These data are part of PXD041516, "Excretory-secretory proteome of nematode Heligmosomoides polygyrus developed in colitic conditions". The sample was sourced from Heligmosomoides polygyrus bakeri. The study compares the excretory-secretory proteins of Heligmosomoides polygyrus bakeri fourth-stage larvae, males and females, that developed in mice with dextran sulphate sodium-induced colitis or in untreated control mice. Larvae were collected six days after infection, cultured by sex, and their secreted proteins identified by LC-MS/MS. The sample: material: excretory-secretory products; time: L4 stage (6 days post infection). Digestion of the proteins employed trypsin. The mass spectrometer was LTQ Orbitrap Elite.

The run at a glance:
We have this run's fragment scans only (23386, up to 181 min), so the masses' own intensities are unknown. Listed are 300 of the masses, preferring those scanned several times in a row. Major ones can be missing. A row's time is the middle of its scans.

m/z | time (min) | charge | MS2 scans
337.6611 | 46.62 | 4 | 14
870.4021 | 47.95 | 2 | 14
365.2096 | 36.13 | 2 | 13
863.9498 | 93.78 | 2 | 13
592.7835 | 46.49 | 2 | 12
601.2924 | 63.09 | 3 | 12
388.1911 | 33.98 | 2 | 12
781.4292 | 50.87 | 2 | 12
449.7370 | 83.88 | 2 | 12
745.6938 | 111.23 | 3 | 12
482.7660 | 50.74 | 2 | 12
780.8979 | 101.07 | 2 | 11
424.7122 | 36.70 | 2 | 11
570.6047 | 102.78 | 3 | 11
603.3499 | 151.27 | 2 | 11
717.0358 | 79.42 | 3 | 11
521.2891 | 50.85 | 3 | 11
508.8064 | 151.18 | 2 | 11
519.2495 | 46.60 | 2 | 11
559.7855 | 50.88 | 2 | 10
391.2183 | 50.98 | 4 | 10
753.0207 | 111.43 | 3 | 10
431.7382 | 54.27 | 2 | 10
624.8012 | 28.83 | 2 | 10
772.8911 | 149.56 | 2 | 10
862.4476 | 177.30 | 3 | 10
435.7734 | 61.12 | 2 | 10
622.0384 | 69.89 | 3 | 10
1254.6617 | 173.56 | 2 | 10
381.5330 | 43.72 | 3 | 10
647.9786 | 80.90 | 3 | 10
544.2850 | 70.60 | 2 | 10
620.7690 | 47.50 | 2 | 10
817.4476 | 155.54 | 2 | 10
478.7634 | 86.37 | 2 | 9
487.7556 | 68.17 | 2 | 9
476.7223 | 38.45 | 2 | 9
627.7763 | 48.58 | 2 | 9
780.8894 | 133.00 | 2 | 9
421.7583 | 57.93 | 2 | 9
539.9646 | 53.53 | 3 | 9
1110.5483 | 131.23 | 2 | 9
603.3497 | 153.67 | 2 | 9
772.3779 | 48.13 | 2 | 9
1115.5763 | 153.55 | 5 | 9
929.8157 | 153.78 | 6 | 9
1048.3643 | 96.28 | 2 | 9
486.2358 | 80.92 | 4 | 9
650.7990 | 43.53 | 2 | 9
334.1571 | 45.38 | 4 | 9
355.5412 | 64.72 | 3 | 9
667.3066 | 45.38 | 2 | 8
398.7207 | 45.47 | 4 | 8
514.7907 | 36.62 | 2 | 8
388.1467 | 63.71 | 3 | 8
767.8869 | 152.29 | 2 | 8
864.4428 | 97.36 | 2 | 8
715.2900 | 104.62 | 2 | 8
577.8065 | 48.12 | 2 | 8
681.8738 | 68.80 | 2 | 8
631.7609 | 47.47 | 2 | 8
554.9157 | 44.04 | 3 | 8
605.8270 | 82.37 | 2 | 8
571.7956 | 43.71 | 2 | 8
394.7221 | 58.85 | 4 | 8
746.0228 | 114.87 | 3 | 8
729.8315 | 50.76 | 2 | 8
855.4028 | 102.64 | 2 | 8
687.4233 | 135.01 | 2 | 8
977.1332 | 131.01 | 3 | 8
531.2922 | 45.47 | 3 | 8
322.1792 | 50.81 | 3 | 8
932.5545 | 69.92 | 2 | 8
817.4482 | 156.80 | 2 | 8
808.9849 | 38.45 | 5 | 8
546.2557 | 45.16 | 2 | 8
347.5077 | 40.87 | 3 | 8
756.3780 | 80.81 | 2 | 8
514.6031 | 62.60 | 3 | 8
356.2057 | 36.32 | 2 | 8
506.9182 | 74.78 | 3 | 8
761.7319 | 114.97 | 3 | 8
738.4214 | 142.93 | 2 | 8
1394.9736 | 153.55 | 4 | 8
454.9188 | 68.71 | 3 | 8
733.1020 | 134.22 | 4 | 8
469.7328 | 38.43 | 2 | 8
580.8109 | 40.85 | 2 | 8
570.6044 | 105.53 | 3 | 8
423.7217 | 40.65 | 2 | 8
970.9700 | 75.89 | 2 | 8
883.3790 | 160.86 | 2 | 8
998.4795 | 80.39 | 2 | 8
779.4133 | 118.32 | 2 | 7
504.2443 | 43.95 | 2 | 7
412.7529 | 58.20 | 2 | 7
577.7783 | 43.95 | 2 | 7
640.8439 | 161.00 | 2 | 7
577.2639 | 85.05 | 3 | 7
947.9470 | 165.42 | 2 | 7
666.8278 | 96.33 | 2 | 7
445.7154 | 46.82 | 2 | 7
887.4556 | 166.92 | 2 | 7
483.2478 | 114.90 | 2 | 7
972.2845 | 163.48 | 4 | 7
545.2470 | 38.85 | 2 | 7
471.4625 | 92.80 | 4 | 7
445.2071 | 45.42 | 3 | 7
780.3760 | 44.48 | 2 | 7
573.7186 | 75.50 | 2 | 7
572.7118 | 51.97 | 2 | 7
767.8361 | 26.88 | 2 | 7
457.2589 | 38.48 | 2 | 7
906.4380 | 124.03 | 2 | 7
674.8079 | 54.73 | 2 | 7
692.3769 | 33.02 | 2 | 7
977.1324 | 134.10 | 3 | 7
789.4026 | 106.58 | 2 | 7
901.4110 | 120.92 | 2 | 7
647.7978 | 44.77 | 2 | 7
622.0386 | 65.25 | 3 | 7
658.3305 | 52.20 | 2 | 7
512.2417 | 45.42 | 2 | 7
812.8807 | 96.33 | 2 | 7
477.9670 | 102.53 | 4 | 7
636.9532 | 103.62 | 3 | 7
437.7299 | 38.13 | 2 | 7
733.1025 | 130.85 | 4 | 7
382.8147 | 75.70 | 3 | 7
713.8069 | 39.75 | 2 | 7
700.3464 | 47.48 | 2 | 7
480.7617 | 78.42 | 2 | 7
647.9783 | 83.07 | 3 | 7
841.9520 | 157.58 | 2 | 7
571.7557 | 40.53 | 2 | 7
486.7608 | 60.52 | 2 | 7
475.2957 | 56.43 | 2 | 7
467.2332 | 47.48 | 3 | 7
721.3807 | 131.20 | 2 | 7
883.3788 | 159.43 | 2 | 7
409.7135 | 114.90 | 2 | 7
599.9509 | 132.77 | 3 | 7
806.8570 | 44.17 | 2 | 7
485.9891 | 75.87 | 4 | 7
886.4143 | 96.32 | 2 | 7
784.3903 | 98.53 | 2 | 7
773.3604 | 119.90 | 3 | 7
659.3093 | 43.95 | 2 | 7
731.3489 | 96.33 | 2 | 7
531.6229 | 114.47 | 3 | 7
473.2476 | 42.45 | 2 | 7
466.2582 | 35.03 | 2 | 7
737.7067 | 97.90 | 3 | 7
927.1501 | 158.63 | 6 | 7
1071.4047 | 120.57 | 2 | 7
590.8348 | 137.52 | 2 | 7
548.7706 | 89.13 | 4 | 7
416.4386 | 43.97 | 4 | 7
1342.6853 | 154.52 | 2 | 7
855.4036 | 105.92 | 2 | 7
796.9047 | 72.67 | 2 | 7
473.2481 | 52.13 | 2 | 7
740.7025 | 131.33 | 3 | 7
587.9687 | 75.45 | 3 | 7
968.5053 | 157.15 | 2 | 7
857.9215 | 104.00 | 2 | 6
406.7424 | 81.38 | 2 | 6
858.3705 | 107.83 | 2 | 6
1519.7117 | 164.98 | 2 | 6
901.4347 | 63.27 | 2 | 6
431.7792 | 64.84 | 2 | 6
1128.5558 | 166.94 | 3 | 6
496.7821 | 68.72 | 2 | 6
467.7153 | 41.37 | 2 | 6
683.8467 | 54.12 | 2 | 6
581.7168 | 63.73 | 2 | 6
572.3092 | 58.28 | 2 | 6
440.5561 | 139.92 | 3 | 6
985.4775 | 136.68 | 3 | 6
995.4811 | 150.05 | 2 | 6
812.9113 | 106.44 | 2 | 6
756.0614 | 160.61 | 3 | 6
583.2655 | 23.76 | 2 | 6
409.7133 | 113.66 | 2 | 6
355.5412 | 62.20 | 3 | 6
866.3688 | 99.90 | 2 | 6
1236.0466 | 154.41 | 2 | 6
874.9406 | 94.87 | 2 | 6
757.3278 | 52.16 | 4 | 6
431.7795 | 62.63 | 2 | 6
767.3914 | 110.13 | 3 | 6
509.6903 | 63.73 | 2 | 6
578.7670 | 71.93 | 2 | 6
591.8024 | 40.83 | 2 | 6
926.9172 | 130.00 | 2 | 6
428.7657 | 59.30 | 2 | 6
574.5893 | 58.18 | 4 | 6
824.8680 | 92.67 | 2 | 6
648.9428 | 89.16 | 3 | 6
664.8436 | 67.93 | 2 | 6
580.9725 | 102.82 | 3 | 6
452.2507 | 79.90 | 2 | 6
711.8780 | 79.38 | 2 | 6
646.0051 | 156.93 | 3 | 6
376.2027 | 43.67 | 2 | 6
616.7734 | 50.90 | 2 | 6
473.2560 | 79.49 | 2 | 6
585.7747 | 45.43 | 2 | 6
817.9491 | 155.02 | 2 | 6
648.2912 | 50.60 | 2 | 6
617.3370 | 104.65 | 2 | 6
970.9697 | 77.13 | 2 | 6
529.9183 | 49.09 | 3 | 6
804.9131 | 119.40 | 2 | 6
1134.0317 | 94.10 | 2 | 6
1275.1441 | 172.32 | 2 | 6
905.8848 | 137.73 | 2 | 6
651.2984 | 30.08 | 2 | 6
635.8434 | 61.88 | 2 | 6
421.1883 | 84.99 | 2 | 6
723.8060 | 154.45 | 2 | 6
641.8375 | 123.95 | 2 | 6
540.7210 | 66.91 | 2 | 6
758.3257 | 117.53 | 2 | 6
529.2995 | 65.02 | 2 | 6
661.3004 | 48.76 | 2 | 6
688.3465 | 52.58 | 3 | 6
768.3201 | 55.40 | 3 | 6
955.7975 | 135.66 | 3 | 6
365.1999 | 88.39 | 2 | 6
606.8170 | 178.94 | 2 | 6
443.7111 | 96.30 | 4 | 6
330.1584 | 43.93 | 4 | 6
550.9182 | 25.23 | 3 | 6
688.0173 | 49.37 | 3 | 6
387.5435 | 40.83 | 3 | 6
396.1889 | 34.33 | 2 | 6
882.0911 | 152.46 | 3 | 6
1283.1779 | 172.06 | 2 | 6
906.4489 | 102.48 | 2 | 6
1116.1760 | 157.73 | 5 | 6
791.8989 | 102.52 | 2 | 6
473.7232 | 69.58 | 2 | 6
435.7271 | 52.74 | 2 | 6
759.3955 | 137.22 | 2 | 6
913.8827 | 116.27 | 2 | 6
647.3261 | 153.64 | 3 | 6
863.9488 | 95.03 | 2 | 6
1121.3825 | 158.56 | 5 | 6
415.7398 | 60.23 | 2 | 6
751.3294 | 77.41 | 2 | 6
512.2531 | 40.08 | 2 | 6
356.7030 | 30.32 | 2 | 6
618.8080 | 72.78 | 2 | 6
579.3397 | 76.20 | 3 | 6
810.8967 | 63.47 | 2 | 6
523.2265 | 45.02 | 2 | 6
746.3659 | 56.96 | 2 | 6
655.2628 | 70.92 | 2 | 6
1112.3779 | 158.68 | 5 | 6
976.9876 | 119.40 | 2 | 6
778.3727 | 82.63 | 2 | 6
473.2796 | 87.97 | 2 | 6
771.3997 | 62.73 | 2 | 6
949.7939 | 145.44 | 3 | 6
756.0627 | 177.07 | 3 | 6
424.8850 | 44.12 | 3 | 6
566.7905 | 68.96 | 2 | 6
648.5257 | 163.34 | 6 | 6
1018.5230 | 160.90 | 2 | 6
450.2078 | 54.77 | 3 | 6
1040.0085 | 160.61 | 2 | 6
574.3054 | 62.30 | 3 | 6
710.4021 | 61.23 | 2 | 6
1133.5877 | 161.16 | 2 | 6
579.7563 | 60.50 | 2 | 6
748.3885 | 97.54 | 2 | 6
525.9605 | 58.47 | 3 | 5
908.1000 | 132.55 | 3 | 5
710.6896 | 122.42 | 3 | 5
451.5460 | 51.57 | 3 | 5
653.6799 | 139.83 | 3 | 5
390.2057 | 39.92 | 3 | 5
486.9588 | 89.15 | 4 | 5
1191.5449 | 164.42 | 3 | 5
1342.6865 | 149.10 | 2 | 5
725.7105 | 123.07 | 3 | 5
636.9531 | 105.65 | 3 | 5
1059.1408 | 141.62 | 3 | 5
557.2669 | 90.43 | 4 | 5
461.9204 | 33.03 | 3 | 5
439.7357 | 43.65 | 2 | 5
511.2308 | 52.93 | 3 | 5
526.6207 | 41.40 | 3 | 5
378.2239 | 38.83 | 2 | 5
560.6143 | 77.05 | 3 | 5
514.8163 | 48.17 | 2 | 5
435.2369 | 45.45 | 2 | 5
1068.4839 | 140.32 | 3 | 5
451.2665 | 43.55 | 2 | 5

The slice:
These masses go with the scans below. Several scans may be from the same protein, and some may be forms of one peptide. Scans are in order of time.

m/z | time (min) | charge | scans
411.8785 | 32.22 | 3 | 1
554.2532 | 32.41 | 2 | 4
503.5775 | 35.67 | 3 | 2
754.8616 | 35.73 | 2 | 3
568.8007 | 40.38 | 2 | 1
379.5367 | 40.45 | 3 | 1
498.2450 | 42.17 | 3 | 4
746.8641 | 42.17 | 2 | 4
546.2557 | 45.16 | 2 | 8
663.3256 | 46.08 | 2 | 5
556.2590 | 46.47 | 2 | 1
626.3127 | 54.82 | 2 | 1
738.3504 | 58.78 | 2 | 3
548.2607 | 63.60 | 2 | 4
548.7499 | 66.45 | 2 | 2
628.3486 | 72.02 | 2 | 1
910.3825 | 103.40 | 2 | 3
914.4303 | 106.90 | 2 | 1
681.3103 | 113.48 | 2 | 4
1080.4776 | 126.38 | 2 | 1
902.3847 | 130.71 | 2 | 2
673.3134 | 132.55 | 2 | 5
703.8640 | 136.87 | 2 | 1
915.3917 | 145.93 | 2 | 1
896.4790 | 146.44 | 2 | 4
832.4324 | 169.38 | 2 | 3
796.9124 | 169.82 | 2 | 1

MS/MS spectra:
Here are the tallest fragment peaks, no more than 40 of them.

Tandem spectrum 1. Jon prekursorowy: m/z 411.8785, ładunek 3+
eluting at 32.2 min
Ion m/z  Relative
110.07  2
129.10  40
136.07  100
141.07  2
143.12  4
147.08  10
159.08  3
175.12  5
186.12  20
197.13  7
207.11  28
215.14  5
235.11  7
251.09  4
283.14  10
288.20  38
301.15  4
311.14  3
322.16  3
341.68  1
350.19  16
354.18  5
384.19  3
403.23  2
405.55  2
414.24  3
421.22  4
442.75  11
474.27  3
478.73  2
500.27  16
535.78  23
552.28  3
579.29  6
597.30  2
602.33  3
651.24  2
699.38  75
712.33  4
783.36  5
Proposed peptide: YADGKPQADIR
Conf.: 0.99
Ions assigned: 136.07 -> immonium Y; 175.12 -> y1+; 186.12 -> int. GK; 207.11 -> a2+; 235.11 -> b2+; 288.20 -> y2+; 301.15 -> int. DGK; 341.68 -> y6-NH3++; 350.19 -> y6++; 403.23 -> y3+; 414.24 -> y7++; 442.75 -> y8++; 474.27 -> y4+; 500.27 -> y9++; 535.78 -> y10++; 602.33 -> y5+; 699.38 -> y6+

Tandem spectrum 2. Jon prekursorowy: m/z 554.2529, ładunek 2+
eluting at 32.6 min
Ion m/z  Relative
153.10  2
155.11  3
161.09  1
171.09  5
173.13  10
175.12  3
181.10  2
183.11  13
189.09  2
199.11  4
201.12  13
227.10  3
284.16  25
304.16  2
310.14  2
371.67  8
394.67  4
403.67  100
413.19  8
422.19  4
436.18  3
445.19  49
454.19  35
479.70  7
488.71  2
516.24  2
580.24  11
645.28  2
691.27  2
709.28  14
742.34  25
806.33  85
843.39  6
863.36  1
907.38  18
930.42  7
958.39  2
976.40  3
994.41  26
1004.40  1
Proposed peptide: ISTPEEM[Oxidation]ER
Conf.: 0.99
Ions assigned: 161.09 -> int. ST-CO; 173.13 -> a2+; 175.12 -> y1+; 181.10 -> int. TP-H2O; 183.11 -> b2-H2O+; 189.09 -> int. ST; 199.11 -> int. TP; 201.12 -> b2+; 227.10 -> int. PE; 284.16 -> b3-H2O+; 304.16 -> y2+; 371.67 -> y6-CH4SO++; 394.67 -> y6-H2O++; 403.67 -> y6++; 422.19 -> y7-CH4SO++; 445.19 -> y7-H2O++; 454.19 -> y7++; 488.71 -> y8-H2O++; 516.24 -> y4-CH4SO+; 580.24 -> y4+; 645.28 -> y5-CH4SO+; 691.27 -> y5-H2O+; 709.28 -> y5+; 742.34 -> y6-CH4SO+; 806.33 -> y6+; 843.39 -> y7-CH4SO+; 907.38 -> y7+; 930.42 -> y8-CH4SO+; 976.40 -> y8-H2O+; 994.41 -> y8+

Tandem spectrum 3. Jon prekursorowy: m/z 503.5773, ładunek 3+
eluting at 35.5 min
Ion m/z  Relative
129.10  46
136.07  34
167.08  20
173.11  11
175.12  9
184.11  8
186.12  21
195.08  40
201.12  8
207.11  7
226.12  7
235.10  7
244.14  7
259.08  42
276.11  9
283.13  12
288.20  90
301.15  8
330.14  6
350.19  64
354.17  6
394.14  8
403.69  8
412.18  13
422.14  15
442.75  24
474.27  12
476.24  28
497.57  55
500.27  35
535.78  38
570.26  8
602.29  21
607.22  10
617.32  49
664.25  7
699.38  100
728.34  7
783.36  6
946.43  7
Compared with scan 1, this peptide measures about 275.10 Da heavier. Shared peaks include that scan's y1+, y2+, y4+, y6+, y8++, y9++ and y10++.
Proposed peptide: QM[Oxidation]YADGKPQADIR
Conf.: 0.99
Ions assigned: 136.07 -> immonium Y; 175.12 -> y1+; 186.12 -> int. GK; 259.08 -> b2-NH3+; 288.20 -> y2+; 301.15 -> int. DGK; 412.18 -> int. PQAD; 422.14 -> b3-NH3+; 442.75 -> y8++; 474.27 -> y4+; 497.57 -> precursor-H2O+++; 500.27 -> y9++; 535.78 -> y10++; 607.22 -> b5-H2O+; 617.32 -> y11++; 699.38 -> y6+

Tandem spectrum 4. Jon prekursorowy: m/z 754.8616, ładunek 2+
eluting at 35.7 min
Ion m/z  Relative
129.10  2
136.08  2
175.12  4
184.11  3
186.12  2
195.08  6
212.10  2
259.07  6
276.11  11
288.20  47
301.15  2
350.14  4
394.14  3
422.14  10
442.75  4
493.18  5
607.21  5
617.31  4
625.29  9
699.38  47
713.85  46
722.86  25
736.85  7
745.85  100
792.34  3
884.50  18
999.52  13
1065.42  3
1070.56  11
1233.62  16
Same neutral mass as scan 3, at another charge and at about the same time. Shared peaks include scan 3's y1+, y2+, y6+ and y11++.
Proposed peptide: QM[Oxidation]YADGKPQADIR
Conf.: 0.99
Ions assigned: 136.08 -> immonium Y; 175.12 -> y1+; 186.12 -> int. GK; 212.10 -> b2-CH4SO+; 259.07 -> b2-NH3+; 288.20 -> y2+; 301.15 -> int. DGK; 422.14 -> b3-NH3+; 493.18 -> b4-NH3+; 607.21 -> b5-H2O+; 617.31 -> y11++; 699.38 -> y6+; 722.86 -> precursor-CH4SO++; 745.85 -> precursor-H2O++; 792.34 -> b7-H2O+; 884.50 -> y8+; 999.52 -> y9+; 1070.56 -> y10+; 1233.62 -> y11+

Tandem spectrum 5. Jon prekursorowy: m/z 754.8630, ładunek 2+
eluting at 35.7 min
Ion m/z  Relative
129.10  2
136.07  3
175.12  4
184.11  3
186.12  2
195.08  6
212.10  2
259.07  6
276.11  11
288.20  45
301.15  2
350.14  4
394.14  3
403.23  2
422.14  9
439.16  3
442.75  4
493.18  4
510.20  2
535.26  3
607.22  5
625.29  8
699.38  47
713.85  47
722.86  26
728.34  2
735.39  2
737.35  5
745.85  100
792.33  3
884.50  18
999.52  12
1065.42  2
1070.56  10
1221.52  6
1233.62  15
The same neutral mass as scan 3, at another charge and at about the same time. The peaks in common include scan 3's y1+, y2+, y6+ and y8++.
Proposed peptide: QM[Oxidation]YADGKPQADIR
Conf.: 0.99
Ions assigned: 136.07 -> immonium Y; 175.12 -> y1+; 186.12 -> int. GK; 212.10 -> b2-CH4SO+; 259.07 -> b2-NH3+; 288.20 -> y2+; 301.15 -> int. DGK; 403.23 -> y3+; 422.14 -> b3-NH3+; 439.16 -> b3+; 442.75 -> y8++; 493.18 -> b4-NH3+; 510.20 -> b4+; 607.22 -> b5-H2O+; 699.38 -> y6+; 722.86 -> precursor-CH4SO++; 745.85 -> precursor-H2O++; 792.33 -> b7-H2O+; 884.50 -> y8+; 999.52 -> y9+; 1070.56 -> y10+; 1221.52 -> b11+; 1233.62 -> y11+

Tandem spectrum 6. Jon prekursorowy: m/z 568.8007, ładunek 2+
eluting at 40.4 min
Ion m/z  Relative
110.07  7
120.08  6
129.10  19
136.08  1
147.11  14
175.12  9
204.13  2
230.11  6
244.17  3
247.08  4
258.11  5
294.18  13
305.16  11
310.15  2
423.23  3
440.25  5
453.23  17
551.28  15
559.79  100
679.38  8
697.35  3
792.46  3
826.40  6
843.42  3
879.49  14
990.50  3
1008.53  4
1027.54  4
Proposed peptide: QESLKQEFK
Conf.: 0.99
Ions assigned: 120.08 -> immonium F; 147.11 -> y1+; 230.11 -> a2+; 258.11 -> b2+; 294.18 -> y2+; 423.23 -> y3+; 440.25 -> y7++; 551.28 -> y4+; 559.79 -> precursor-H2O++; 679.38 -> y5+; 697.35 -> b6-NH3+; 792.46 -> y6+; 826.40 -> b7-NH3+; 843.42 -> b7+; 879.49 -> y7+; 990.50 -> b8+; 1008.53 -> y8+

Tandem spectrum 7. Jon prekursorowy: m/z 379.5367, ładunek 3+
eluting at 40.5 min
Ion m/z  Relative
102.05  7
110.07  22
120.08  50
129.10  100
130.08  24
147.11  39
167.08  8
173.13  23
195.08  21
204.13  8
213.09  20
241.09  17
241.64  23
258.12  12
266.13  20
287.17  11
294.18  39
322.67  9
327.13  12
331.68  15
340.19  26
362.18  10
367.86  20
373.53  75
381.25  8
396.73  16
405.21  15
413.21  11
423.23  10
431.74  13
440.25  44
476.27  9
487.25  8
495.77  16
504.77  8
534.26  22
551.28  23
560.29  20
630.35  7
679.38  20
The same neutral mass as scan 6, at another charge and at about the same time. Shared peaks include that scan's y1+, y2+, y3+, y4+, y5+ and y7++.
Proposed peptide: QESLKQEFK
Conf.: 0.99
Ions assigned: 120.08 -> immonium F; 147.11 -> y1+; 294.18 -> y2+; 327.13 -> b3-H2O+; 331.68 -> y5-NH3++; 340.19 -> y5++; 373.53 -> precursor-H2O+++; 396.73 -> y6++; 405.21 -> y3-H2O+; 413.21 -> b7-H2O++; 423.23 -> y3+; 431.74 -> y7-NH3++; 440.25 -> y7++; 495.77 -> y8-H2O++; 504.77 -> y8++; 534.26 -> y4-NH3+; 551.28 -> y4+; 679.38 -> y5+

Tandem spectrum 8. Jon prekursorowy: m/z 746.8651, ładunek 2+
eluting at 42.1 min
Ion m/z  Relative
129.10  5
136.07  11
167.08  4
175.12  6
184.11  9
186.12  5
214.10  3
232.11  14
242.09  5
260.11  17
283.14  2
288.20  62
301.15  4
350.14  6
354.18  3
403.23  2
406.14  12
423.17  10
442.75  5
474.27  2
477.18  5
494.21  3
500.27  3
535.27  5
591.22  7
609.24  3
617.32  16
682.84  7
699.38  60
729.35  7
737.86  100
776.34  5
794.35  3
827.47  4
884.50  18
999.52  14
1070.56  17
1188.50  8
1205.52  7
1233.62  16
Compared with scan 4, this peptide measures about 15.99 Da lighter. Recurring here: that scan's y1+, y2+, y6+, y8+, y9+, y10+, y11+ and y11++.
Proposed peptide: QMYADGKPQADIR
Conf.: 0.99
Ions assigned: 136.07 -> immonium Y; 175.12 -> y1+; 186.12 -> int. GK; 232.11 -> a2+; 242.09 -> b2-H2O+; 260.11 -> b2+; 288.20 -> y2+; 301.15 -> int. DGK; 403.23 -> y3+; 406.14 -> b3-NH3+; 423.17 -> b3+; 442.75 -> y8++; 474.27 -> y4+; 477.18 -> b4-NH3+; 494.21 -> b4+; 500.27 -> y9++; 591.22 -> b5-H2O+; 609.24 -> b5+; 617.32 -> y11++; 682.84 -> y12++; 699.38 -> y6+; 737.86 -> precursor-H2O++; 776.34 -> b7-H2O+; 794.35 -> b7+; 827.47 -> y7+; 884.50 -> y8+; 999.52 -> y9+; 1070.56 -> y10+; 1188.50 -> b11-NH3+; 1205.52 -> b11+; 1233.62 -> y11+

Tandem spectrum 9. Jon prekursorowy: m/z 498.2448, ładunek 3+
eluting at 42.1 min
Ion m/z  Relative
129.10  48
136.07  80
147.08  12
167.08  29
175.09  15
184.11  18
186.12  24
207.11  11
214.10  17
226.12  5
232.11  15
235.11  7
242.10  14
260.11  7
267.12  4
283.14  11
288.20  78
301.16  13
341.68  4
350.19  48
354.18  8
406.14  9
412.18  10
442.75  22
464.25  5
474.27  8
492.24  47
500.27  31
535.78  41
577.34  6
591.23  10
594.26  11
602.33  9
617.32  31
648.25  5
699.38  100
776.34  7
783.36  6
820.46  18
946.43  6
The same neutral mass as scan 8, at another charge and at about the same time. The peaks in common include scan 8's b2+, y2+, y4+, y6+, y8++, y9++ and y11++.
Proposed peptide: QMYADGKPQADIR
Conf.: 0.99
Ions assigned: 136.07 -> immonium Y; 186.12 -> int. GK; 207.11 -> int. YA-CO; 232.11 -> a2+; 235.11 -> int. YA; 242.10 -> b2-H2O+; 260.11 -> b2+; 288.20 -> y2+; 341.68 -> y6-NH3++; 406.14 -> b3-NH3+; 442.75 -> y8++; 474.27 -> y4+; 492.24 -> precursor-H2O+++; 500.27 -> y9++; 535.78 -> y10++; 591.23 -> b5-H2O+; 594.26 -> b11-H2O++; 602.33 -> y5+; 617.32 -> y11++; 648.25 -> b6-H2O+; 699.38 -> y6+; 776.34 -> b7-H2O+

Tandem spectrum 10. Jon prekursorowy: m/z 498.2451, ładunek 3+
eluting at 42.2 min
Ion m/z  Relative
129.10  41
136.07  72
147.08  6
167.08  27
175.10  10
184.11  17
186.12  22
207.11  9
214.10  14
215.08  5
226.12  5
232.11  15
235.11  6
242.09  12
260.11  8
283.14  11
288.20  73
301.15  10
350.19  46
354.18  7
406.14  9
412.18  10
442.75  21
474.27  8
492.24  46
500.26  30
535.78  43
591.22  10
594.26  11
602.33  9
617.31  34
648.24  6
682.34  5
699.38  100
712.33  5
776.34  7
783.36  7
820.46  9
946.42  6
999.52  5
The same precursor as scan 9 and at about the same time. Shared peaks include scan 9's y2+, y4+, y5+, y6+, y8++, y9++, y10++ and y11++.
Proposed peptide: QMYADGKPQADIR
Conf.: 0.99
Ions assigned: 136.07 -> immonium Y; 186.12 -> int. GK; 207.11 -> int. YA-CO; 226.12 -> int. PQ; 232.11 -> a2+; 235.11 -> int. YA; 242.09 -> b2-H2O+; 260.11 -> b2+; 288.20 -> y2+; 406.14 -> b3-NH3+; 442.75 -> y8++; 474.27 -> y4+; 492.24 -> precursor-H2O+++; 500.26 -> y9++; 535.78 -> y10++; 591.22 -> b5-H2O+; 594.26 -> b11-H2O++; 602.33 -> y5+; 617.31 -> y11++; 648.24 -> b6-H2O+; 699.38 -> y6+; 776.34 -> b7-H2O+; 999.52 -> y9+

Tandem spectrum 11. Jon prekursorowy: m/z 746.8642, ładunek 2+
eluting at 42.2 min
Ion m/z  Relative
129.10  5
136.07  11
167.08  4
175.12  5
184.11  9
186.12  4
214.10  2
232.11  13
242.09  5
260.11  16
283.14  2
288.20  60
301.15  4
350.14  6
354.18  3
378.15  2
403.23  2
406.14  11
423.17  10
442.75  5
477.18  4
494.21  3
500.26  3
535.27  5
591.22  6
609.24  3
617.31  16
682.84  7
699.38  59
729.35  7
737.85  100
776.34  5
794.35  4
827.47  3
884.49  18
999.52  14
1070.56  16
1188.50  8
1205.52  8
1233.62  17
Same neutral mass as scan 10, in a different charge state and at about the same time. Shared peaks include that scan's b2+, y2+, y6+, y8++, y9+, y9++ and y11++.
Proposed peptide: QMYADGKPQADIR
Conf.: 0.99
Ions assigned: 136.07 -> immonium Y; 175.12 -> y1+; 186.12 -> int. GK; 232.11 -> a2+; 242.09 -> b2-H2O+; 260.11 -> b2+; 288.20 -> y2+; 301.15 -> int. DGK; 403.23 -> y3+; 406.14 -> b3-NH3+; 423.17 -> b3+; 442.75 -> y8++; 477.18 -> b4-NH3+; 494.21 -> b4+; 500.26 -> y9++; 591.22 -> b5-H2O+; 609.24 -> b5+; 617.31 -> y11++; 682.84 -> y12++; 699.38 -> y6+; 737.85 -> precursor-H2O++; 776.34 -> b7-H2O+; 794.35 -> b7+; 827.47 -> y7+; 884.49 -> y8+; 999.52 -> y9+; 1070.56 -> y10+; 1188.50 -> b11-NH3+; 1205.52 -> b11+; 1233.62 -> y11+

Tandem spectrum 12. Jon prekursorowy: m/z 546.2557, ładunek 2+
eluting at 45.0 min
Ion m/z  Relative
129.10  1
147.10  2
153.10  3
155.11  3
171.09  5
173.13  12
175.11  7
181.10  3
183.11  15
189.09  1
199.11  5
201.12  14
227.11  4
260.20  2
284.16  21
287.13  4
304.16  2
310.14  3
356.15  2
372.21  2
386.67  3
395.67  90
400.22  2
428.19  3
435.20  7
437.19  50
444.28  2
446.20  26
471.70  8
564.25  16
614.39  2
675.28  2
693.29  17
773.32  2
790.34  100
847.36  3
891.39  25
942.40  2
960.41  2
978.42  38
Against scan 2, the neutral mass is about 15.99 Da lighter. Shared peaks include scan 2's b2+ and y2+. Shifted by that mass, divided by the ion's charge: scan 2's y4+ to 564.25, y5+ to 693.29, y6+ to 790.34, y6++ to 395.67, y7+ to 891.39.
Proposed peptide: ISTPEEMER
Conf.: 0.99
Ions assigned: 173.13 -> a2+; 183.11 -> b2-H2O+; 189.09 -> int. ST; 201.12 -> b2+; 284.16 -> b3-H2O+; 287.13 -> y2-NH3+; 304.16 -> y2+; 356.15 -> int. PEE; 386.67 -> y6-H2O++; 395.67 -> y6++; 435.20 -> y3+; 437.19 -> y7-H2O++; 446.20 -> y7++; 564.25 -> y4+; 675.28 -> y5-H2O+; 693.29 -> y5+; 773.32 -> y6-NH3+; 790.34 -> y6+; 891.39 -> y7+; 960.41 -> y8-H2O+; 978.42 -> y8+

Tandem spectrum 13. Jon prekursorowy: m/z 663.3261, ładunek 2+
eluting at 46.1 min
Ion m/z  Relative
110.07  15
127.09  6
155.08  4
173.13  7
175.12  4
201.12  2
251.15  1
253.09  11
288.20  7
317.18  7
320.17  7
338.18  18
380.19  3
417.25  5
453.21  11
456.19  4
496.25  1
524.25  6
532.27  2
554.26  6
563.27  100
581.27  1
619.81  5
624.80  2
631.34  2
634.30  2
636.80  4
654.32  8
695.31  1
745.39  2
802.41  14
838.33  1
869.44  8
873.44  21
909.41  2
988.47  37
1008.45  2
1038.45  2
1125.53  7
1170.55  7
Proposed peptide: SLHDAGNVDELR
Conf.: 0.99
Ions assigned: 110.07 -> immonium H; 173.13 -> a2+; 175.12 -> y1+; 201.12 -> b2+; 251.15 -> int. LH; 253.09 -> int. HD; 288.20 -> y2+; 320.17 -> b3-H2O+; 338.18 -> b3+; 417.25 -> y3+; 453.21 -> b4+; 496.25 -> a5+; 524.25 -> b5+; 532.27 -> y4+; 554.26 -> y10-H2O++; 563.27 -> y10++; 581.27 -> b6+; 619.81 -> y11++; 631.34 -> y5+; 654.32 -> precursor-H2O++; 695.31 -> b7+; 745.39 -> y6+; 802.41 -> y7+; 873.44 -> y8+; 909.41 -> b9+; 988.47 -> y9+; 1038.45 -> b10+; 1125.53 -> y10+

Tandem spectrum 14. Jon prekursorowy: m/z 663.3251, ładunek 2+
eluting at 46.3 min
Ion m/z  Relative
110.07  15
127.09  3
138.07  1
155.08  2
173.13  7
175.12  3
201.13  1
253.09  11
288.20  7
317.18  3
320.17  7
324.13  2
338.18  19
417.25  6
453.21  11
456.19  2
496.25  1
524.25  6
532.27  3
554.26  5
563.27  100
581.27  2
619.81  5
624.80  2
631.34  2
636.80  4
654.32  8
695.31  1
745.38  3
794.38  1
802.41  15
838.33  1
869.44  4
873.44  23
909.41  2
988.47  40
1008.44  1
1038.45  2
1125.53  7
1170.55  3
Same precursor as scan 13 and at about the same time. Recurring here: scan 13's y5+, y6+, y7+, y8+, y9+, y10+, y10++ and y11++.
Proposed peptide: SLHDAGNVDELR
Conf.: 0.99
Ions assigned: 110.07 -> immonium H; 173.13 -> a2+; 175.12 -> y1+; 201.13 -> b2+; 253.09 -> int. HD; 288.20 -> y2+; 320.17 -> b3-H2O+; 324.13 -> int. HDA; 338.18 -> b3+; 417.25 -> y3+; 453.21 -> b4+; 524.25 -> b5+; 532.27 -> y4+; 554.26 -> y10-H2O++; 563.27 -> y10++; 581.27 -> b6+; 619.81 -> y11++; 631.34 -> y5+; 654.32 -> precursor-H2O++; 695.31 -> b7+; 745.38 -> y6+; 794.38 -> b8+; 802.41 -> y7+; 873.44 -> y8+; 909.41 -> b9+; 988.47 -> y9+; 1038.45 -> b10+; 1125.53 -> y10+

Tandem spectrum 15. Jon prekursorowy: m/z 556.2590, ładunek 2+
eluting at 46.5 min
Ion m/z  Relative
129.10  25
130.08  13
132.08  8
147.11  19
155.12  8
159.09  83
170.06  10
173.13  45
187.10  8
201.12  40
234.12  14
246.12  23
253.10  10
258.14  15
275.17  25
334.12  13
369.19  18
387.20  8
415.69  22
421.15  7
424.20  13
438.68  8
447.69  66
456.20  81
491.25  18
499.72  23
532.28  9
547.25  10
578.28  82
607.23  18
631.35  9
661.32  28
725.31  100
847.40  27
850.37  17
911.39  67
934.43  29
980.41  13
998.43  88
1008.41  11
Proposed peptide: LSWM[Oxidation]SSEQK
Conf.: 0.99
Ions assigned: 147.11 -> y1+; 159.09 -> immonium W; 173.13 -> a2+; 201.12 -> b2+; 246.12 -> y4++; 258.14 -> y2-NH3+; 334.12 -> int. WM[Oxidation]; 369.19 -> b3-H2O+; 387.20 -> b3+; 421.15 -> int. SWM[Oxidation]; 424.20 -> y7-CH4SO++; 447.69 -> y7-NH3++; 456.20 -> y7++; 491.25 -> y4+; 499.72 -> y8++; 547.25 -> precursor-H2O++; 578.28 -> y5+; 661.32 -> y6-CH4SO+; 725.31 -> y6+; 847.40 -> y7-CH4SO+; 911.39 -> y7+; 934.43 -> y8-CH4SO+; 980.41 -> y8-H2O+; 998.43 -> y8+

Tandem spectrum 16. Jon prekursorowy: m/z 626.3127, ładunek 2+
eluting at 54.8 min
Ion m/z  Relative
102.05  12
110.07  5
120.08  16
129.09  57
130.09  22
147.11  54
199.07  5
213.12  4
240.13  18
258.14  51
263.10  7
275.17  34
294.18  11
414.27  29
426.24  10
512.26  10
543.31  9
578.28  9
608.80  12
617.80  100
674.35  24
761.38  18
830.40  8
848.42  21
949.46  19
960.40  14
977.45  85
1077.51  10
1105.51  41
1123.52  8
Proposed peptide: RLSWMSSEQK
Conf.: 0.99
Ions assigned: 130.09 -> y1-NH3+; 147.11 -> y1+; 275.17 -> y2+; 543.31 -> b4+; 578.28 -> y5+; 617.80 -> precursor-NH3++; 674.35 -> b5+; 761.38 -> b6+; 830.40 -> b7-H2O+; 848.42 -> b7+; 949.46 -> a8+; 977.45 -> b8+; 1077.51 -> y9-H2O+; 1105.51 -> b9+

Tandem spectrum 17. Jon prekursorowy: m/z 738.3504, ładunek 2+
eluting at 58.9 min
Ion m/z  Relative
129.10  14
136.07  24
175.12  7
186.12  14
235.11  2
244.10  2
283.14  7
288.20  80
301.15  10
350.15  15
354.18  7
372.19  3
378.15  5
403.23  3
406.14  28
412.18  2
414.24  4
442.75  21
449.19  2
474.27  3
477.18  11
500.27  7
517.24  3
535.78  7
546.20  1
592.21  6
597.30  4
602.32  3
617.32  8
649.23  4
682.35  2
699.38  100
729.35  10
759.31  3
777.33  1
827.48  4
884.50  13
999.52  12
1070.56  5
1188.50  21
Compared with scan 9, this peptide measures about 17.03 Da lighter. Shared peaks include scan 9's y2+, y4+, y5+, y6+, y8++, y9++, y10++ and y11++.
Proposed peptide: [Gln->pyro-Glu]-QMYADGKPQADIR
Conf.: 0.99
Ions assigned: 136.07 -> immonium Y; 175.12 -> y1+; 186.12 -> int. GK; 235.11 -> int. YA; 288.20 -> y2+; 301.15 -> int. DGK; 372.19 -> int. ADGK; 378.15 -> a3+; 403.23 -> y3+; 406.14 -> b3+; 412.18 -> int. PQAD; 414.24 -> y7++; 442.75 -> y8++; 449.19 -> a4+; 474.27 -> y4+; 477.18 -> b4+; 500.27 -> y9++; 535.78 -> y10++; 592.21 -> b5+; 602.32 -> y5+; 617.32 -> y11++; 649.23 -> b6+; 682.35 -> y6-NH3+; 699.38 -> y6+; 729.35 -> precursor-H2O++; 759.31 -> b7-H2O+; 777.33 -> b7+; 827.48 -> y7+; 884.50 -> y8+; 999.52 -> y9+; 1070.56 -> y10+; 1188.50 -> b11+

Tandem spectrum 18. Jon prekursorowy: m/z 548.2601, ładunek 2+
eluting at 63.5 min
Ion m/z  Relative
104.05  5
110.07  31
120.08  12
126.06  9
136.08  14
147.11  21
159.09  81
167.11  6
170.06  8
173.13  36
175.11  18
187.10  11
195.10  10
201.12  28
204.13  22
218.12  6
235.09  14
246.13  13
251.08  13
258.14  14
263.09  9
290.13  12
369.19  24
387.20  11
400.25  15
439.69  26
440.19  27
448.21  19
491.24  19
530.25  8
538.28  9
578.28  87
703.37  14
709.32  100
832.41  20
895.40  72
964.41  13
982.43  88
Against scan 15, this peptide measures about 16.00 Da lighter. Recurring here: that scan's b2+, b3+, y1+, y4+, y4++ and y5+. Shifted by that mass: scan 15's y6+ to 709.32, y7+ to 895.40, y8+ to 982.43.
Proposed peptide: LSWMSSEQK
Conf.: 0.99
Ions assigned: 104.05 -> immonium M; 147.11 -> y1+; 159.09 -> immonium W; 173.13 -> a2+; 201.12 -> b2+; 246.13 -> y4++; 258.14 -> y2-NH3+; 369.19 -> b3-H2O+; 387.20 -> b3+; 439.69 -> y7-NH3++; 440.19 -> y7-NH3++ isotope; 491.24 -> y4+; 578.28 -> y5+; 709.32 -> y6+; 895.40 -> y7+; 964.41 -> y8-H2O+; 982.43 -> y8+

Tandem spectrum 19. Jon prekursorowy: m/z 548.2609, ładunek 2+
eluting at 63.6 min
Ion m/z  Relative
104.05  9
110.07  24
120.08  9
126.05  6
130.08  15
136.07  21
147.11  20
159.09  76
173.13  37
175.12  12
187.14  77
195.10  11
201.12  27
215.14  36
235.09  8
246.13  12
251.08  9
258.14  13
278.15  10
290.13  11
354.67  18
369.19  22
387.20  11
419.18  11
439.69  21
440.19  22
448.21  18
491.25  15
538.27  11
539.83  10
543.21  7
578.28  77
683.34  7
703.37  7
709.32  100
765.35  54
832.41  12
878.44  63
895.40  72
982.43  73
Same precursor as scan 18 and at about the same time. Shared peaks include scan 18's b3+, y1+, y4+, y4++, y5+, y6+, y7+ and y8+.
Proposed peptide: LSWMSSEQK
Conf.: 0.99
Ions assigned: 104.05 -> immonium M; 147.11 -> y1+; 159.09 -> immonium W; 173.13 -> a2+; 201.12 -> b2+; 246.13 -> y4++; 369.19 -> b3-H2O+; 387.20 -> b3+; 439.69 -> y7-NH3++; 440.19 -> y7-NH3++ isotope; 491.25 -> y4+; 578.28 -> y5+; 709.32 -> y6+; 895.40 -> y7+; 982.43 -> y8+

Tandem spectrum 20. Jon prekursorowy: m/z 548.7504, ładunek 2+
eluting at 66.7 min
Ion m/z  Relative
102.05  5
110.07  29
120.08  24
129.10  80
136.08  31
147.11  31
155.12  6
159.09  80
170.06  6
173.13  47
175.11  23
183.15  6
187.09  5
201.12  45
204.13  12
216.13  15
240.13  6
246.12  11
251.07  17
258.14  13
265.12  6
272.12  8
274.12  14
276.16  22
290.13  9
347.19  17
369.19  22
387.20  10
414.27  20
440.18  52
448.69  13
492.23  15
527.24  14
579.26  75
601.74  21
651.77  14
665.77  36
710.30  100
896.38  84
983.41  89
Relative to scan 19, this peptide measures about 0.98 Da heavier. Recurring here: scan 19's b3+ and y1+. Moved by the same mass: scan 19's y4+ to 492.23, y5+ to 579.26, y6+ to 710.30, y7+ to 896.38, y8+ to 983.41.
Proposed peptide: LSWMSSEQ[Deamidated]K
Conf.: 0.99
Ions assigned: 102.05 -> immonium E; 129.10 -> y1-H2O+; 147.11 -> y1+; 159.09 -> immonium W; 173.13 -> a2+; 246.12 -> int. SW-CO; 258.14 -> y2-H2O+; 274.12 -> int. SW; 276.16 -> y2+; 290.13 -> y5++; 369.19 -> b3-H2O+; 387.20 -> b3+; 440.18 -> y7-NH3++; 448.69 -> y7++; 492.23 -> y4+; 579.26 -> y5+; 710.30 -> y6+; 896.38 -> y7+; 983.41 -> y8+

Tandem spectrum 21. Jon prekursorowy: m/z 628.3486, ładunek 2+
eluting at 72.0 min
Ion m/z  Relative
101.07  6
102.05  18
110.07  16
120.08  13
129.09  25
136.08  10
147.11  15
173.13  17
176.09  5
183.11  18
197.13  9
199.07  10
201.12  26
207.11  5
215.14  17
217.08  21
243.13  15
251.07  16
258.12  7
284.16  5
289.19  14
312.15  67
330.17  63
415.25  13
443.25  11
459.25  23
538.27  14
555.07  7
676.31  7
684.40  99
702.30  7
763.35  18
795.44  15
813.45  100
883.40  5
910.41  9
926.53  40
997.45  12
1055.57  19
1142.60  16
Proposed peptide: LSEIEGPAGLAAK
Conf.: 0.99
Ions assigned: 102.05 -> immonium E; 147.11 -> y1+; 173.13 -> a2+; 183.11 -> b2-H2O+; 201.12 -> b2+; 215.14 -> int. EI-CO; 243.13 -> int. EI; 289.19 -> y3+; 312.15 -> b3-H2O+; 330.17 -> b3+; 415.25 -> a4+; 443.25 -> b4+; 684.40 -> y8+; 795.44 -> y9-H2O+; 813.45 -> y9+; 926.53 -> y10+; 1055.57 -> y11+; 1142.60 -> y12+

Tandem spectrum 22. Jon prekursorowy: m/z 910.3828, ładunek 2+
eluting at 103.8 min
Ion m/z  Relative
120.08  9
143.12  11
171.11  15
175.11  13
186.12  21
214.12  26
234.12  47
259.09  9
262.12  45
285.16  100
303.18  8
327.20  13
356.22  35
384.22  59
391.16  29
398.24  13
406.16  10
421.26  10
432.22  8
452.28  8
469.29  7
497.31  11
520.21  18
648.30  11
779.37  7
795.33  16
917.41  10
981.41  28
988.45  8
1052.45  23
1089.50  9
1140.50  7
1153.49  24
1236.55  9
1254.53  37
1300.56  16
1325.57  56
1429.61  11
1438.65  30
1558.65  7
Proposed peptide: NFEEFTAWM[Oxidation]TDEQR
Conf.: 0.99
Ions assigned: 120.08 -> immonium F; 234.12 -> a2+; 262.12 -> b2+; 303.18 -> y2+; 391.16 -> b3+; 406.16 -> int. FEE; 432.22 -> y3+; 520.21 -> b4+; 648.30 -> y5+; 795.33 -> y6+; 917.41 -> y7-CH4SO+; 981.41 -> y7+; 988.45 -> y8-CH4SO+; 1052.45 -> y8+; 1089.50 -> y9-CH4SO+; 1153.49 -> y9+; 1300.56 -> y10+; 1429.61 -> y11+; 1558.65 -> y12+

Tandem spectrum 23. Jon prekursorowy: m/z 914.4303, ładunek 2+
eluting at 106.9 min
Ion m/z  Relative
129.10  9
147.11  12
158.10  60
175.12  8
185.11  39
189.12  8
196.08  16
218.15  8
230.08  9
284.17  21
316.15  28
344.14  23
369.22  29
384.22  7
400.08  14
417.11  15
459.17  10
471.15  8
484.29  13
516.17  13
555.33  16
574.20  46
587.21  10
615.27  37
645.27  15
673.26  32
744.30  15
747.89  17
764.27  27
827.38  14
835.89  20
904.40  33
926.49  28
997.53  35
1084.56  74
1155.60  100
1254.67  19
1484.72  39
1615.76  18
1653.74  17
Proposed peptide: [Delta:H(2)C(2)]-WMDDVASAEEIASLHK
Conf.: 0.60
Runners-up: anything else (prob. 0.40)
Ions assigned: 129.10 -> y1-H2O+; 147.11 -> y1+; 185.11 -> a1+; 284.17 -> y2+; 316.15 -> a2+; 344.14 -> b2+; 459.17 -> b3+; 484.29 -> y4+; 555.33 -> y5+; 574.20 -> b4+; 645.27 -> a5+; 673.26 -> b5+; 744.30 -> b6+; 926.49 -> y8+; 997.53 -> y9+; 1084.56 -> y10+; 1155.60 -> y11+; 1254.67 -> y12+; 1484.72 -> y14+; 1615.76 -> y15+

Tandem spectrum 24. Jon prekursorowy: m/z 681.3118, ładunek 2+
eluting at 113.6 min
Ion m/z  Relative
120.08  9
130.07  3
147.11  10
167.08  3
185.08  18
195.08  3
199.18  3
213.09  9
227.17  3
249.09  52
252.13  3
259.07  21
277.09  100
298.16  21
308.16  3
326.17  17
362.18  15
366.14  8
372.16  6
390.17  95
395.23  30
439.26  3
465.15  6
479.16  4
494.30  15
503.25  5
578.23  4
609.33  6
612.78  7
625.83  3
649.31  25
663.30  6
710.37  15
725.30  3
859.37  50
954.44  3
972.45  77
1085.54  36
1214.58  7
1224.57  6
Proposed peptide: M[Oxidation]EILC[Methylthio]TDVFTK
Conf.: 0.99
Ions assigned: 213.09 -> b2-CH4SO+; 249.09 -> a2+; 259.07 -> b2-H2O+; 277.09 -> b2+; 326.17 -> b3-CH4SO+; 362.18 -> a3+; 372.16 -> b3-H2O+; 390.17 -> b3+; 395.23 -> y3+; 439.26 -> b4-CH4SO+; 465.15 -> int. C[Methylthio]TDV; 479.16 -> int. LC[Methylthio]TD; 494.30 -> y4+; 503.25 -> b4+; 609.33 -> y5+; 649.31 -> precursor-CH4SO++; 710.37 -> y6+; 859.37 -> y7+; 954.44 -> y8-H2O+; 972.45 -> y8+; 1085.54 -> y9+; 1214.58 -> y10+

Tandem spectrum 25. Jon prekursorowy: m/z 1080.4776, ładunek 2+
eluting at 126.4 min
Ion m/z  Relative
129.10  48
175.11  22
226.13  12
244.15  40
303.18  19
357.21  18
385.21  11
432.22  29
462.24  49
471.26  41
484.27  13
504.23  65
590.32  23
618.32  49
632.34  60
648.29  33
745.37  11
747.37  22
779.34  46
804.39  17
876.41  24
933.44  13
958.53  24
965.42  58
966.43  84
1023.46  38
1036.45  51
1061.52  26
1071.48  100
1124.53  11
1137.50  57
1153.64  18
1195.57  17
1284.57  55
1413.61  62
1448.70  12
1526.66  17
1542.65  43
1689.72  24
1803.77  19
Against scan 22, this peptide measures about 340.19 Da heavier. Shared peaks include that scan's y2+, y3+ and y5+.
Proposed peptide: IDKNFEEFTAWMTDEQR
Conf.: 0.90
Ions assigned: 303.18 -> y2+; 357.21 -> b3+; 432.22 -> y3+; 471.26 -> b4+; 618.32 -> b5+; 648.29 -> y5+; 747.37 -> b6+; 779.34 -> y6+; 876.41 -> b7+; 965.42 -> y7+; 966.43 -> y15++; 1036.45 -> y8+; 1071.48 -> precursor-H2O++; 1124.53 -> b9+; 1137.50 -> y9+; 1195.57 -> b10+; 1284.57 -> y10+; 1413.61 -> y11+; 1542.65 -> y12+; 1689.72 -> y13+; 1803.77 -> y14+

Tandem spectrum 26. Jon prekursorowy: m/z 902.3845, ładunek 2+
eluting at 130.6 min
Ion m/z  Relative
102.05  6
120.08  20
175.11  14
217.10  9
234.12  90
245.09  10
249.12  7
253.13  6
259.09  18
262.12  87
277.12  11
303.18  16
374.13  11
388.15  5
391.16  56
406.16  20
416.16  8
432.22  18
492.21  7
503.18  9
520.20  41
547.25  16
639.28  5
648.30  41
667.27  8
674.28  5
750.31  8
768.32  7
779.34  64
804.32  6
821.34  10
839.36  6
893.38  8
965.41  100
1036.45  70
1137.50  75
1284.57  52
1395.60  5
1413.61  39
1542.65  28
Relative to scan 22, this peptide measures about 16.00 Da lighter. Recurring here: scan 22's b2+, b3+, b4+, y2+, y3+ and y5+. Shifted by that mass: that scan's y6+ to 779.34, y7+ to 965.41, y8+ to 1036.45, y9+ to 1137.50, y10+ to 1284.57.
Proposed peptide: NFEEFTAWMTDEQR
Conf.: 0.99
Ions assigned: 102.05 -> immonium E; 120.08 -> immonium F; 234.12 -> a2+; 245.09 -> b2-NH3+; 249.12 -> int. FT; 259.09 -> int. EE; 262.12 -> b2+; 277.12 -> int. FE; 303.18 -> y2+; 374.13 -> b3-NH3+; 388.15 -> int. FEE-H2O; 391.16 -> b3+; 406.16 -> int. FEE; 432.22 -> y3+; 492.21 -> a4+; 503.18 -> b4-NH3+; 520.20 -> b4+; 547.25 -> y4+; 639.28 -> a5+; 648.30 -> y5+; 667.27 -> b5+; 750.31 -> b6-H2O+; 768.32 -> b6+; 779.34 -> y6+; 821.34 -> b7-H2O+; 839.36 -> b7+; 893.38 -> precursor-H2O++; 965.41 -> y7+; 1036.45 -> y8+; 1137.50 -> y9+; 1284.57 -> y10+; 1395.60 -> y11-H2O+; 1413.61 -> y11+; 1542.65 -> y12+

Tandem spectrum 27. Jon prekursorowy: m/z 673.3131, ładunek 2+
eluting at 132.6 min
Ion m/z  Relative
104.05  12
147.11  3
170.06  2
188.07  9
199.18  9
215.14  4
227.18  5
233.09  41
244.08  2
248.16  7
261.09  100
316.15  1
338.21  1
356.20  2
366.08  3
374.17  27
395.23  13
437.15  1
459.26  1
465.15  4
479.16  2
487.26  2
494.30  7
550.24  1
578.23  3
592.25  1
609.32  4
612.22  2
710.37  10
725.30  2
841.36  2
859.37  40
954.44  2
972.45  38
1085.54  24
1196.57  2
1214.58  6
Against scan 24, this peptide measures about 16.00 Da lighter. Recurring here: scan 24's y3+, y4+, y5+, y6+, y7+, y8+, y9+ and y10+. Shifted by that mass: that scan's b2+ to 261.09, b3+ to 374.17, b4+ to 487.26.
Proposed peptide: MEILC[Methylthio]TDVFTK
Conf.: 0.99
Ions assigned: 104.05 -> immonium M; 147.11 -> y1+; 199.18 -> int. IL-CO; 227.18 -> int. IL; 233.09 -> a2+; 248.16 -> y2+; 261.09 -> b2+; 316.15 -> int. TDV; 366.08 -> int. C[Methylthio]TD; 374.17 -> b3+; 395.23 -> y3+; 465.15 -> int. C[Methylthio]TDV; 479.16 -> int. LC[Methylthio]TD; 487.26 -> b4+; 494.30 -> y4+; 609.32 -> y5+; 710.37 -> y6+; 841.36 -> y7-H2O+; 859.37 -> y7+; 954.44 -> y8-H2O+; 972.45 -> y8+; 1085.54 -> y9+; 1196.57 -> y10-H2O+; 1214.58 -> y10+

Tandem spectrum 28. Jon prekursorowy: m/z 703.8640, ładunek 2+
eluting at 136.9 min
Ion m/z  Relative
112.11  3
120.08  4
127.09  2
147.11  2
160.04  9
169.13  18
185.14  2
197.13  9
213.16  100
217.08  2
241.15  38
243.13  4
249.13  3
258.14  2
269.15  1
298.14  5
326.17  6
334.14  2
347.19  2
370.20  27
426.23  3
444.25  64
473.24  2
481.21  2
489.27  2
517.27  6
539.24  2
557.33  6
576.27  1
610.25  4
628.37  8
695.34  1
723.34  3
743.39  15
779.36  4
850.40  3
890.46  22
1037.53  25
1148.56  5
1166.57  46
Proposed peptide: [Delta:H(2)C(2)]-TIEFFDALPAEK
Conf.: 0.65
Runners-up: anything else (prob. 0.35)
Ions assigned: 120.08 -> immonium F; 147.11 -> y1+; 213.16 -> a2+; 241.15 -> b2+; 243.13 -> int. IE; 258.14 -> y2-H2O+; 298.14 -> int. PAE; 347.19 -> y3+; 370.20 -> b3+; 426.23 -> y4-H2O+; 444.25 -> y4+; 481.21 -> int. FFDA; 489.27 -> a4+; 517.27 -> b4+; 557.33 -> y5+; 628.37 -> y6+; 743.39 -> y7+; 779.36 -> b6+; 850.40 -> b7+; 890.46 -> y8+; 1037.53 -> y9+; 1148.56 -> y10-H2O+; 1166.57 -> y10+

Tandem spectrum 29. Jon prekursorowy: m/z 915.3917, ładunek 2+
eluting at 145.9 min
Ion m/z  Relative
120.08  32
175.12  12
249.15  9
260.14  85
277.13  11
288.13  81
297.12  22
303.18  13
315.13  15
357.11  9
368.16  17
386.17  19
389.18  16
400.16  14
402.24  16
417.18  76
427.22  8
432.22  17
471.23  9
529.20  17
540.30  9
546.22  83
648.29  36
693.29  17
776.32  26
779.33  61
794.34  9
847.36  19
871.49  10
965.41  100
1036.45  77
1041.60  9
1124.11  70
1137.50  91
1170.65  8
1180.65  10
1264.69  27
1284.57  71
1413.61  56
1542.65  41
Compared with scan 26, this peptide measures about 26.01 Da heavier. Recurring here: that scan's y5+, y6+, y7+, y8+, y9+, y10+, y11+ and y12+. Shifted by that mass: that scan's b2+ to 288.13, b3+ to 417.18, b4+ to 546.22, b5+ to 693.29, b6+ to 794.34.
Proposed peptide: [Delta:H(2)C(2)]-NFEEFTAWMTDEQR
Conf.: 0.85
Runners-up: anything else (prob. 0.15)
Ions assigned: 120.08 -> immonium F; 175.12 -> y1+; 260.14 -> a2+; 288.13 -> b2+; 303.18 -> y2+; 389.18 -> a3+; 417.18 -> b3+; 432.22 -> y3+; 546.22 -> b4+; 648.29 -> y5+; 693.29 -> b5+; 776.32 -> b6-H2O+; 779.33 -> y6+; 794.34 -> b6+; 847.36 -> b7-H2O+; 965.41 -> y7+; 1036.45 -> y8+; 1137.50 -> y9+; 1284.57 -> y10+; 1413.61 -> y11+; 1542.65 -> y12+

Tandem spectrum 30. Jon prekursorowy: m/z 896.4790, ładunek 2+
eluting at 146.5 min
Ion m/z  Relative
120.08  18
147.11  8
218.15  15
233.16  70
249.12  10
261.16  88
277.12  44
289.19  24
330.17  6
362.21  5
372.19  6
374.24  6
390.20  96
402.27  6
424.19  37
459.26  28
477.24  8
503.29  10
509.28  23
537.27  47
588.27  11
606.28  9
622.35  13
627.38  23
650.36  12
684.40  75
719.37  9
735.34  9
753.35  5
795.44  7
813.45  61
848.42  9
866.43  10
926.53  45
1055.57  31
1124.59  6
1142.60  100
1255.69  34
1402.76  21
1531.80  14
Relative to scan 21, this peptide measures about 536.26 Da heavier. The peaks in common include scan 21's y1+, y3+, y8+, y9+, y10+, y11+ and y12+. Shifted by that mass: that scan's b3+ to 866.43 (b7+ here).
Proposed peptide: IFEFLSEIEGPAGLAAK
Conf.: 0.99
Ions assigned: 120.08 -> immonium F; 147.11 -> y1+; 218.15 -> y2+; 233.16 -> a2+; 249.12 -> int. FE-CO; 261.16 -> b2+; 277.12 -> int. FE; 289.19 -> y3+; 362.21 -> a3+; 372.19 -> b3-H2O+; 390.20 -> b3+; 402.27 -> y4+; 424.19 -> int. FEF; 477.24 -> int. EFLS; 509.28 -> a4+; 537.27 -> b4+; 627.38 -> y7+; 650.36 -> b5+; 684.40 -> y8+; 795.44 -> y9-H2O+; 813.45 -> y9+; 848.42 -> b7-H2O+; 866.43 -> b7+; 926.53 -> y10+; 1055.57 -> y11+; 1124.59 -> y12-H2O+; 1142.60 -> y12+; 1255.69 -> y13+; 1402.76 -> y14+; 1531.80 -> y15+

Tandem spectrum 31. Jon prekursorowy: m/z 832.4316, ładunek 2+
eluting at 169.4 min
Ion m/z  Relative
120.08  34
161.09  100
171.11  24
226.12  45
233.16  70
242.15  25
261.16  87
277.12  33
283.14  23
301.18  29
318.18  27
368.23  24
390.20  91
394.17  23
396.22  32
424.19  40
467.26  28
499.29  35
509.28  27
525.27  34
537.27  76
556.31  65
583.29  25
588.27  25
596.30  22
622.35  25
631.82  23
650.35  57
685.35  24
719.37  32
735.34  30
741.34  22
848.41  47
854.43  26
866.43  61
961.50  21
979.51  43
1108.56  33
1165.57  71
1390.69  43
Relative to scan 30, this peptide measures about 128.09 Da lighter. Shared peaks include scan 30's b2+, b3+, b4+, b5+ and b7+. Moved by the same mass: that scan's y3+ to 161.09 (y2+ here), y7+ to 499.29 (y6+ here), y8+ to 556.31 (y7+ here), y9+ to 685.35 (y8+ here).
Proposed peptide: IFEFLSEIEGPAGLAA
Conf.: 0.99
Ions assigned: 120.08 -> immonium F; 161.09 -> y2+; 171.11 -> int. GL; 226.12 -> int. GPA; 233.16 -> a2+; 242.15 -> int. AGL; 261.16 -> b2+; 277.12 -> int. FE; 283.14 -> int. GPAG; 390.20 -> b3+; 424.19 -> int. FEF; 499.29 -> y6+; 509.28 -> a4+; 537.27 -> b4+; 556.31 -> y7+; 650.35 -> b5+; 685.35 -> y8+; 848.41 -> b7-H2O+; 866.43 -> b7+; 961.50 -> b8-H2O+; 979.51 -> b8+; 1108.56 -> b9+; 1165.57 -> b10+; 1390.69 -> b13+

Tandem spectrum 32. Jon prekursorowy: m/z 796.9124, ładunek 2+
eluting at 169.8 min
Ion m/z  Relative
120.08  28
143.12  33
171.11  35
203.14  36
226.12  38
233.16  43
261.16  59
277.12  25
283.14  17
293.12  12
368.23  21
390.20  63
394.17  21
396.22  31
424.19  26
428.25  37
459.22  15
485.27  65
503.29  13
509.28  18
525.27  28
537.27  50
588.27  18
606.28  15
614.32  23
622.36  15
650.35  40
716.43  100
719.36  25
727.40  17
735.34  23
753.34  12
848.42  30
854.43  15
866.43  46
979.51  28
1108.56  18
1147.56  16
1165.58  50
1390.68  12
Compared with scan 31, the neutral mass is about 71.04 Da lighter. The peaks in common include scan 31's b3+, b4+, b5+, b7+, b8+, b9+, b10+ and b13+. Shifted by that mass: scan 31's y6+ to 428.25 (y5+ here), y7+ to 485.27 (y6+ here), y8+ to 614.32 (y7+ here).
Proposed peptide: IFEFLSEIEGPAGLA
Conf.: 0.99
Ions assigned: 120.08 -> immonium F; 143.12 -> int. GL-CO; 171.11 -> int. GL; 203.14 -> y2+; 226.12 -> int. GPA; 233.16 -> a2+; 261.16 -> b2+; 277.12 -> int. FE; 283.14 -> int. GPAG; 390.20 -> b3+; 424.19 -> int. FEF; 428.25 -> y5+; 485.27 -> y6+; 509.28 -> a4+; 537.27 -> b4+; 614.32 -> y7+; 622.36 -> a5+; 650.35 -> b5+; 727.40 -> y8+; 848.42 -> b7-H2O+; 866.43 -> b7+; 979.51 -> b8+; 1108.56 -> b9+; 1147.56 -> b10-H2O+; 1165.58 -> b10+; 1390.68 -> b13+

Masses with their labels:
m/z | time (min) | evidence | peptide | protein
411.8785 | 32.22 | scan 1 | YADGKPQADIR | F-BAR domain-containing protein (A0A3P7ZEG5)
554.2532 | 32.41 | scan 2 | ISTPEEM[Oxidation]ER | F-BAR domain-containing protein (A0A3P7ZEG5)
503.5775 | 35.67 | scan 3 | QM[Oxidation]YADGKPQADIR | F-BAR domain-containing protein (A0A3P7ZEG5)
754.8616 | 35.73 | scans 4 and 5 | QM[Oxidation]YADGKPQADIR | F-BAR domain-containing protein (A0A3P7ZEG5)
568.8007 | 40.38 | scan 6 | QESLKQEFK | F-BAR domain-containing protein (A0A3P7ZEG5)
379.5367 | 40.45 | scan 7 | QESLKQEFK | F-BAR domain-containing protein (A0A3P7ZEG5)
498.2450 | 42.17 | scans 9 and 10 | QMYADGKPQADIR | F-BAR domain-containing protein (A0A3P7ZEG5)
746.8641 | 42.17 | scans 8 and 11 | QMYADGKPQADIR | F-BAR domain-containing protein (A0A3P7ZEG5)
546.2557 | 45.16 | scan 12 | ISTPEEMER | F-BAR domain-containing protein (A0A3P7ZEG5)
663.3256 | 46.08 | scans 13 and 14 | SLHDAGNVDELR | F-BAR domain-containing protein (A0A3P7ZEG5)
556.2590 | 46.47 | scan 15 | LSWM[Oxidation]SSEQK | F-BAR domain-containing protein (A0A3P7ZEG5)
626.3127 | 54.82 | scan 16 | RLSWMSSEQK | F-BAR domain-containing protein (A0A3P7ZEG5)
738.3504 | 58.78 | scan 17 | [Gln->pyro-Glu]-QMYADGKPQADIR | F-BAR domain-containing protein (A0A3P7ZEG5)
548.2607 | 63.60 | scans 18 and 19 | LSWMSSEQK | F-BAR domain-containing protein (A0A3P7ZEG5)
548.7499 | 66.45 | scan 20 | LSWMSSEQ[Deamidated]K | F-BAR domain-containing protein (A0A3P7ZEG5)
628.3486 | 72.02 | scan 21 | LSEIEGPAGLAAK | F-BAR domain-containing protein (A0A3P7ZEG5)
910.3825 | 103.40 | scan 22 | NFEEFTAWM[Oxidation]TDEQR | F-BAR domain-containing protein (A0A3P7ZEG5)
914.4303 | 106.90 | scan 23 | [Delta:H(2)C(2)]-WMDDVASAEEIASLHK (uncertain) | F-BAR domain-containing protein (A0A3P7ZEG5), if the peptide is right
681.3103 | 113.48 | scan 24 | M[Oxidation]EILC[Methylthio]TDVFTK | F-BAR domain-containing protein (A0A3P7ZEG5)
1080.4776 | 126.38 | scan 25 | IDKNFEEFTAWMTDEQR | F-BAR domain-containing protein (A0A3P7ZEG5)
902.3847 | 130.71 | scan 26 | NFEEFTAWMTDEQR | F-BAR domain-containing protein (A0A3P7ZEG5)
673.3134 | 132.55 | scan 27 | MEILC[Methylthio]TDVFTK | F-BAR domain-containing protein (A0A3P7ZEG5)
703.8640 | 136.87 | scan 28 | [Delta:H(2)C(2)]-TIEFFDALPAEK (uncertain) | F-BAR domain-containing protein (A0A3P7ZEG5), if the peptide is right
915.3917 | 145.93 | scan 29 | [Delta:H(2)C(2)]-NFEEFTAWMTDEQR | F-BAR domain-containing protein (A0A3P7ZEG5)
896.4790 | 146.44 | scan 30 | IFEFLSEIEGPAGLAAK | F-BAR domain-containing protein (A0A3P7ZEG5)
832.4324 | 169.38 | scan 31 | IFEFLSEIEGPAGLAA | F-BAR domain-containing protein (A0A3P7ZEG5)
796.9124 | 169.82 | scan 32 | IFEFLSEIEGPAGLA | F-BAR domain-containing protein (A0A3P7ZEG5)

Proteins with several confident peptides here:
- Scans 1, 2, 3, 4, 5, 6, 7, 8, 9, 10, 11, 12, 13, 14, 15, 16, 17, 18, 19, 20, 21, 22, 24, 25, 26, 27, 29, 30, 31 and 32: 14 peptides of F-BAR domain-containing protein (HPBE_LOCUS9834, A0A3P7ZEG5). These scans cover residues 150-166, 198-206, 216-224, 227-238, 259-269, 283-292, 297-309 and 312-328 of its 1629 residues. Scans 23 and 28 may belong here too.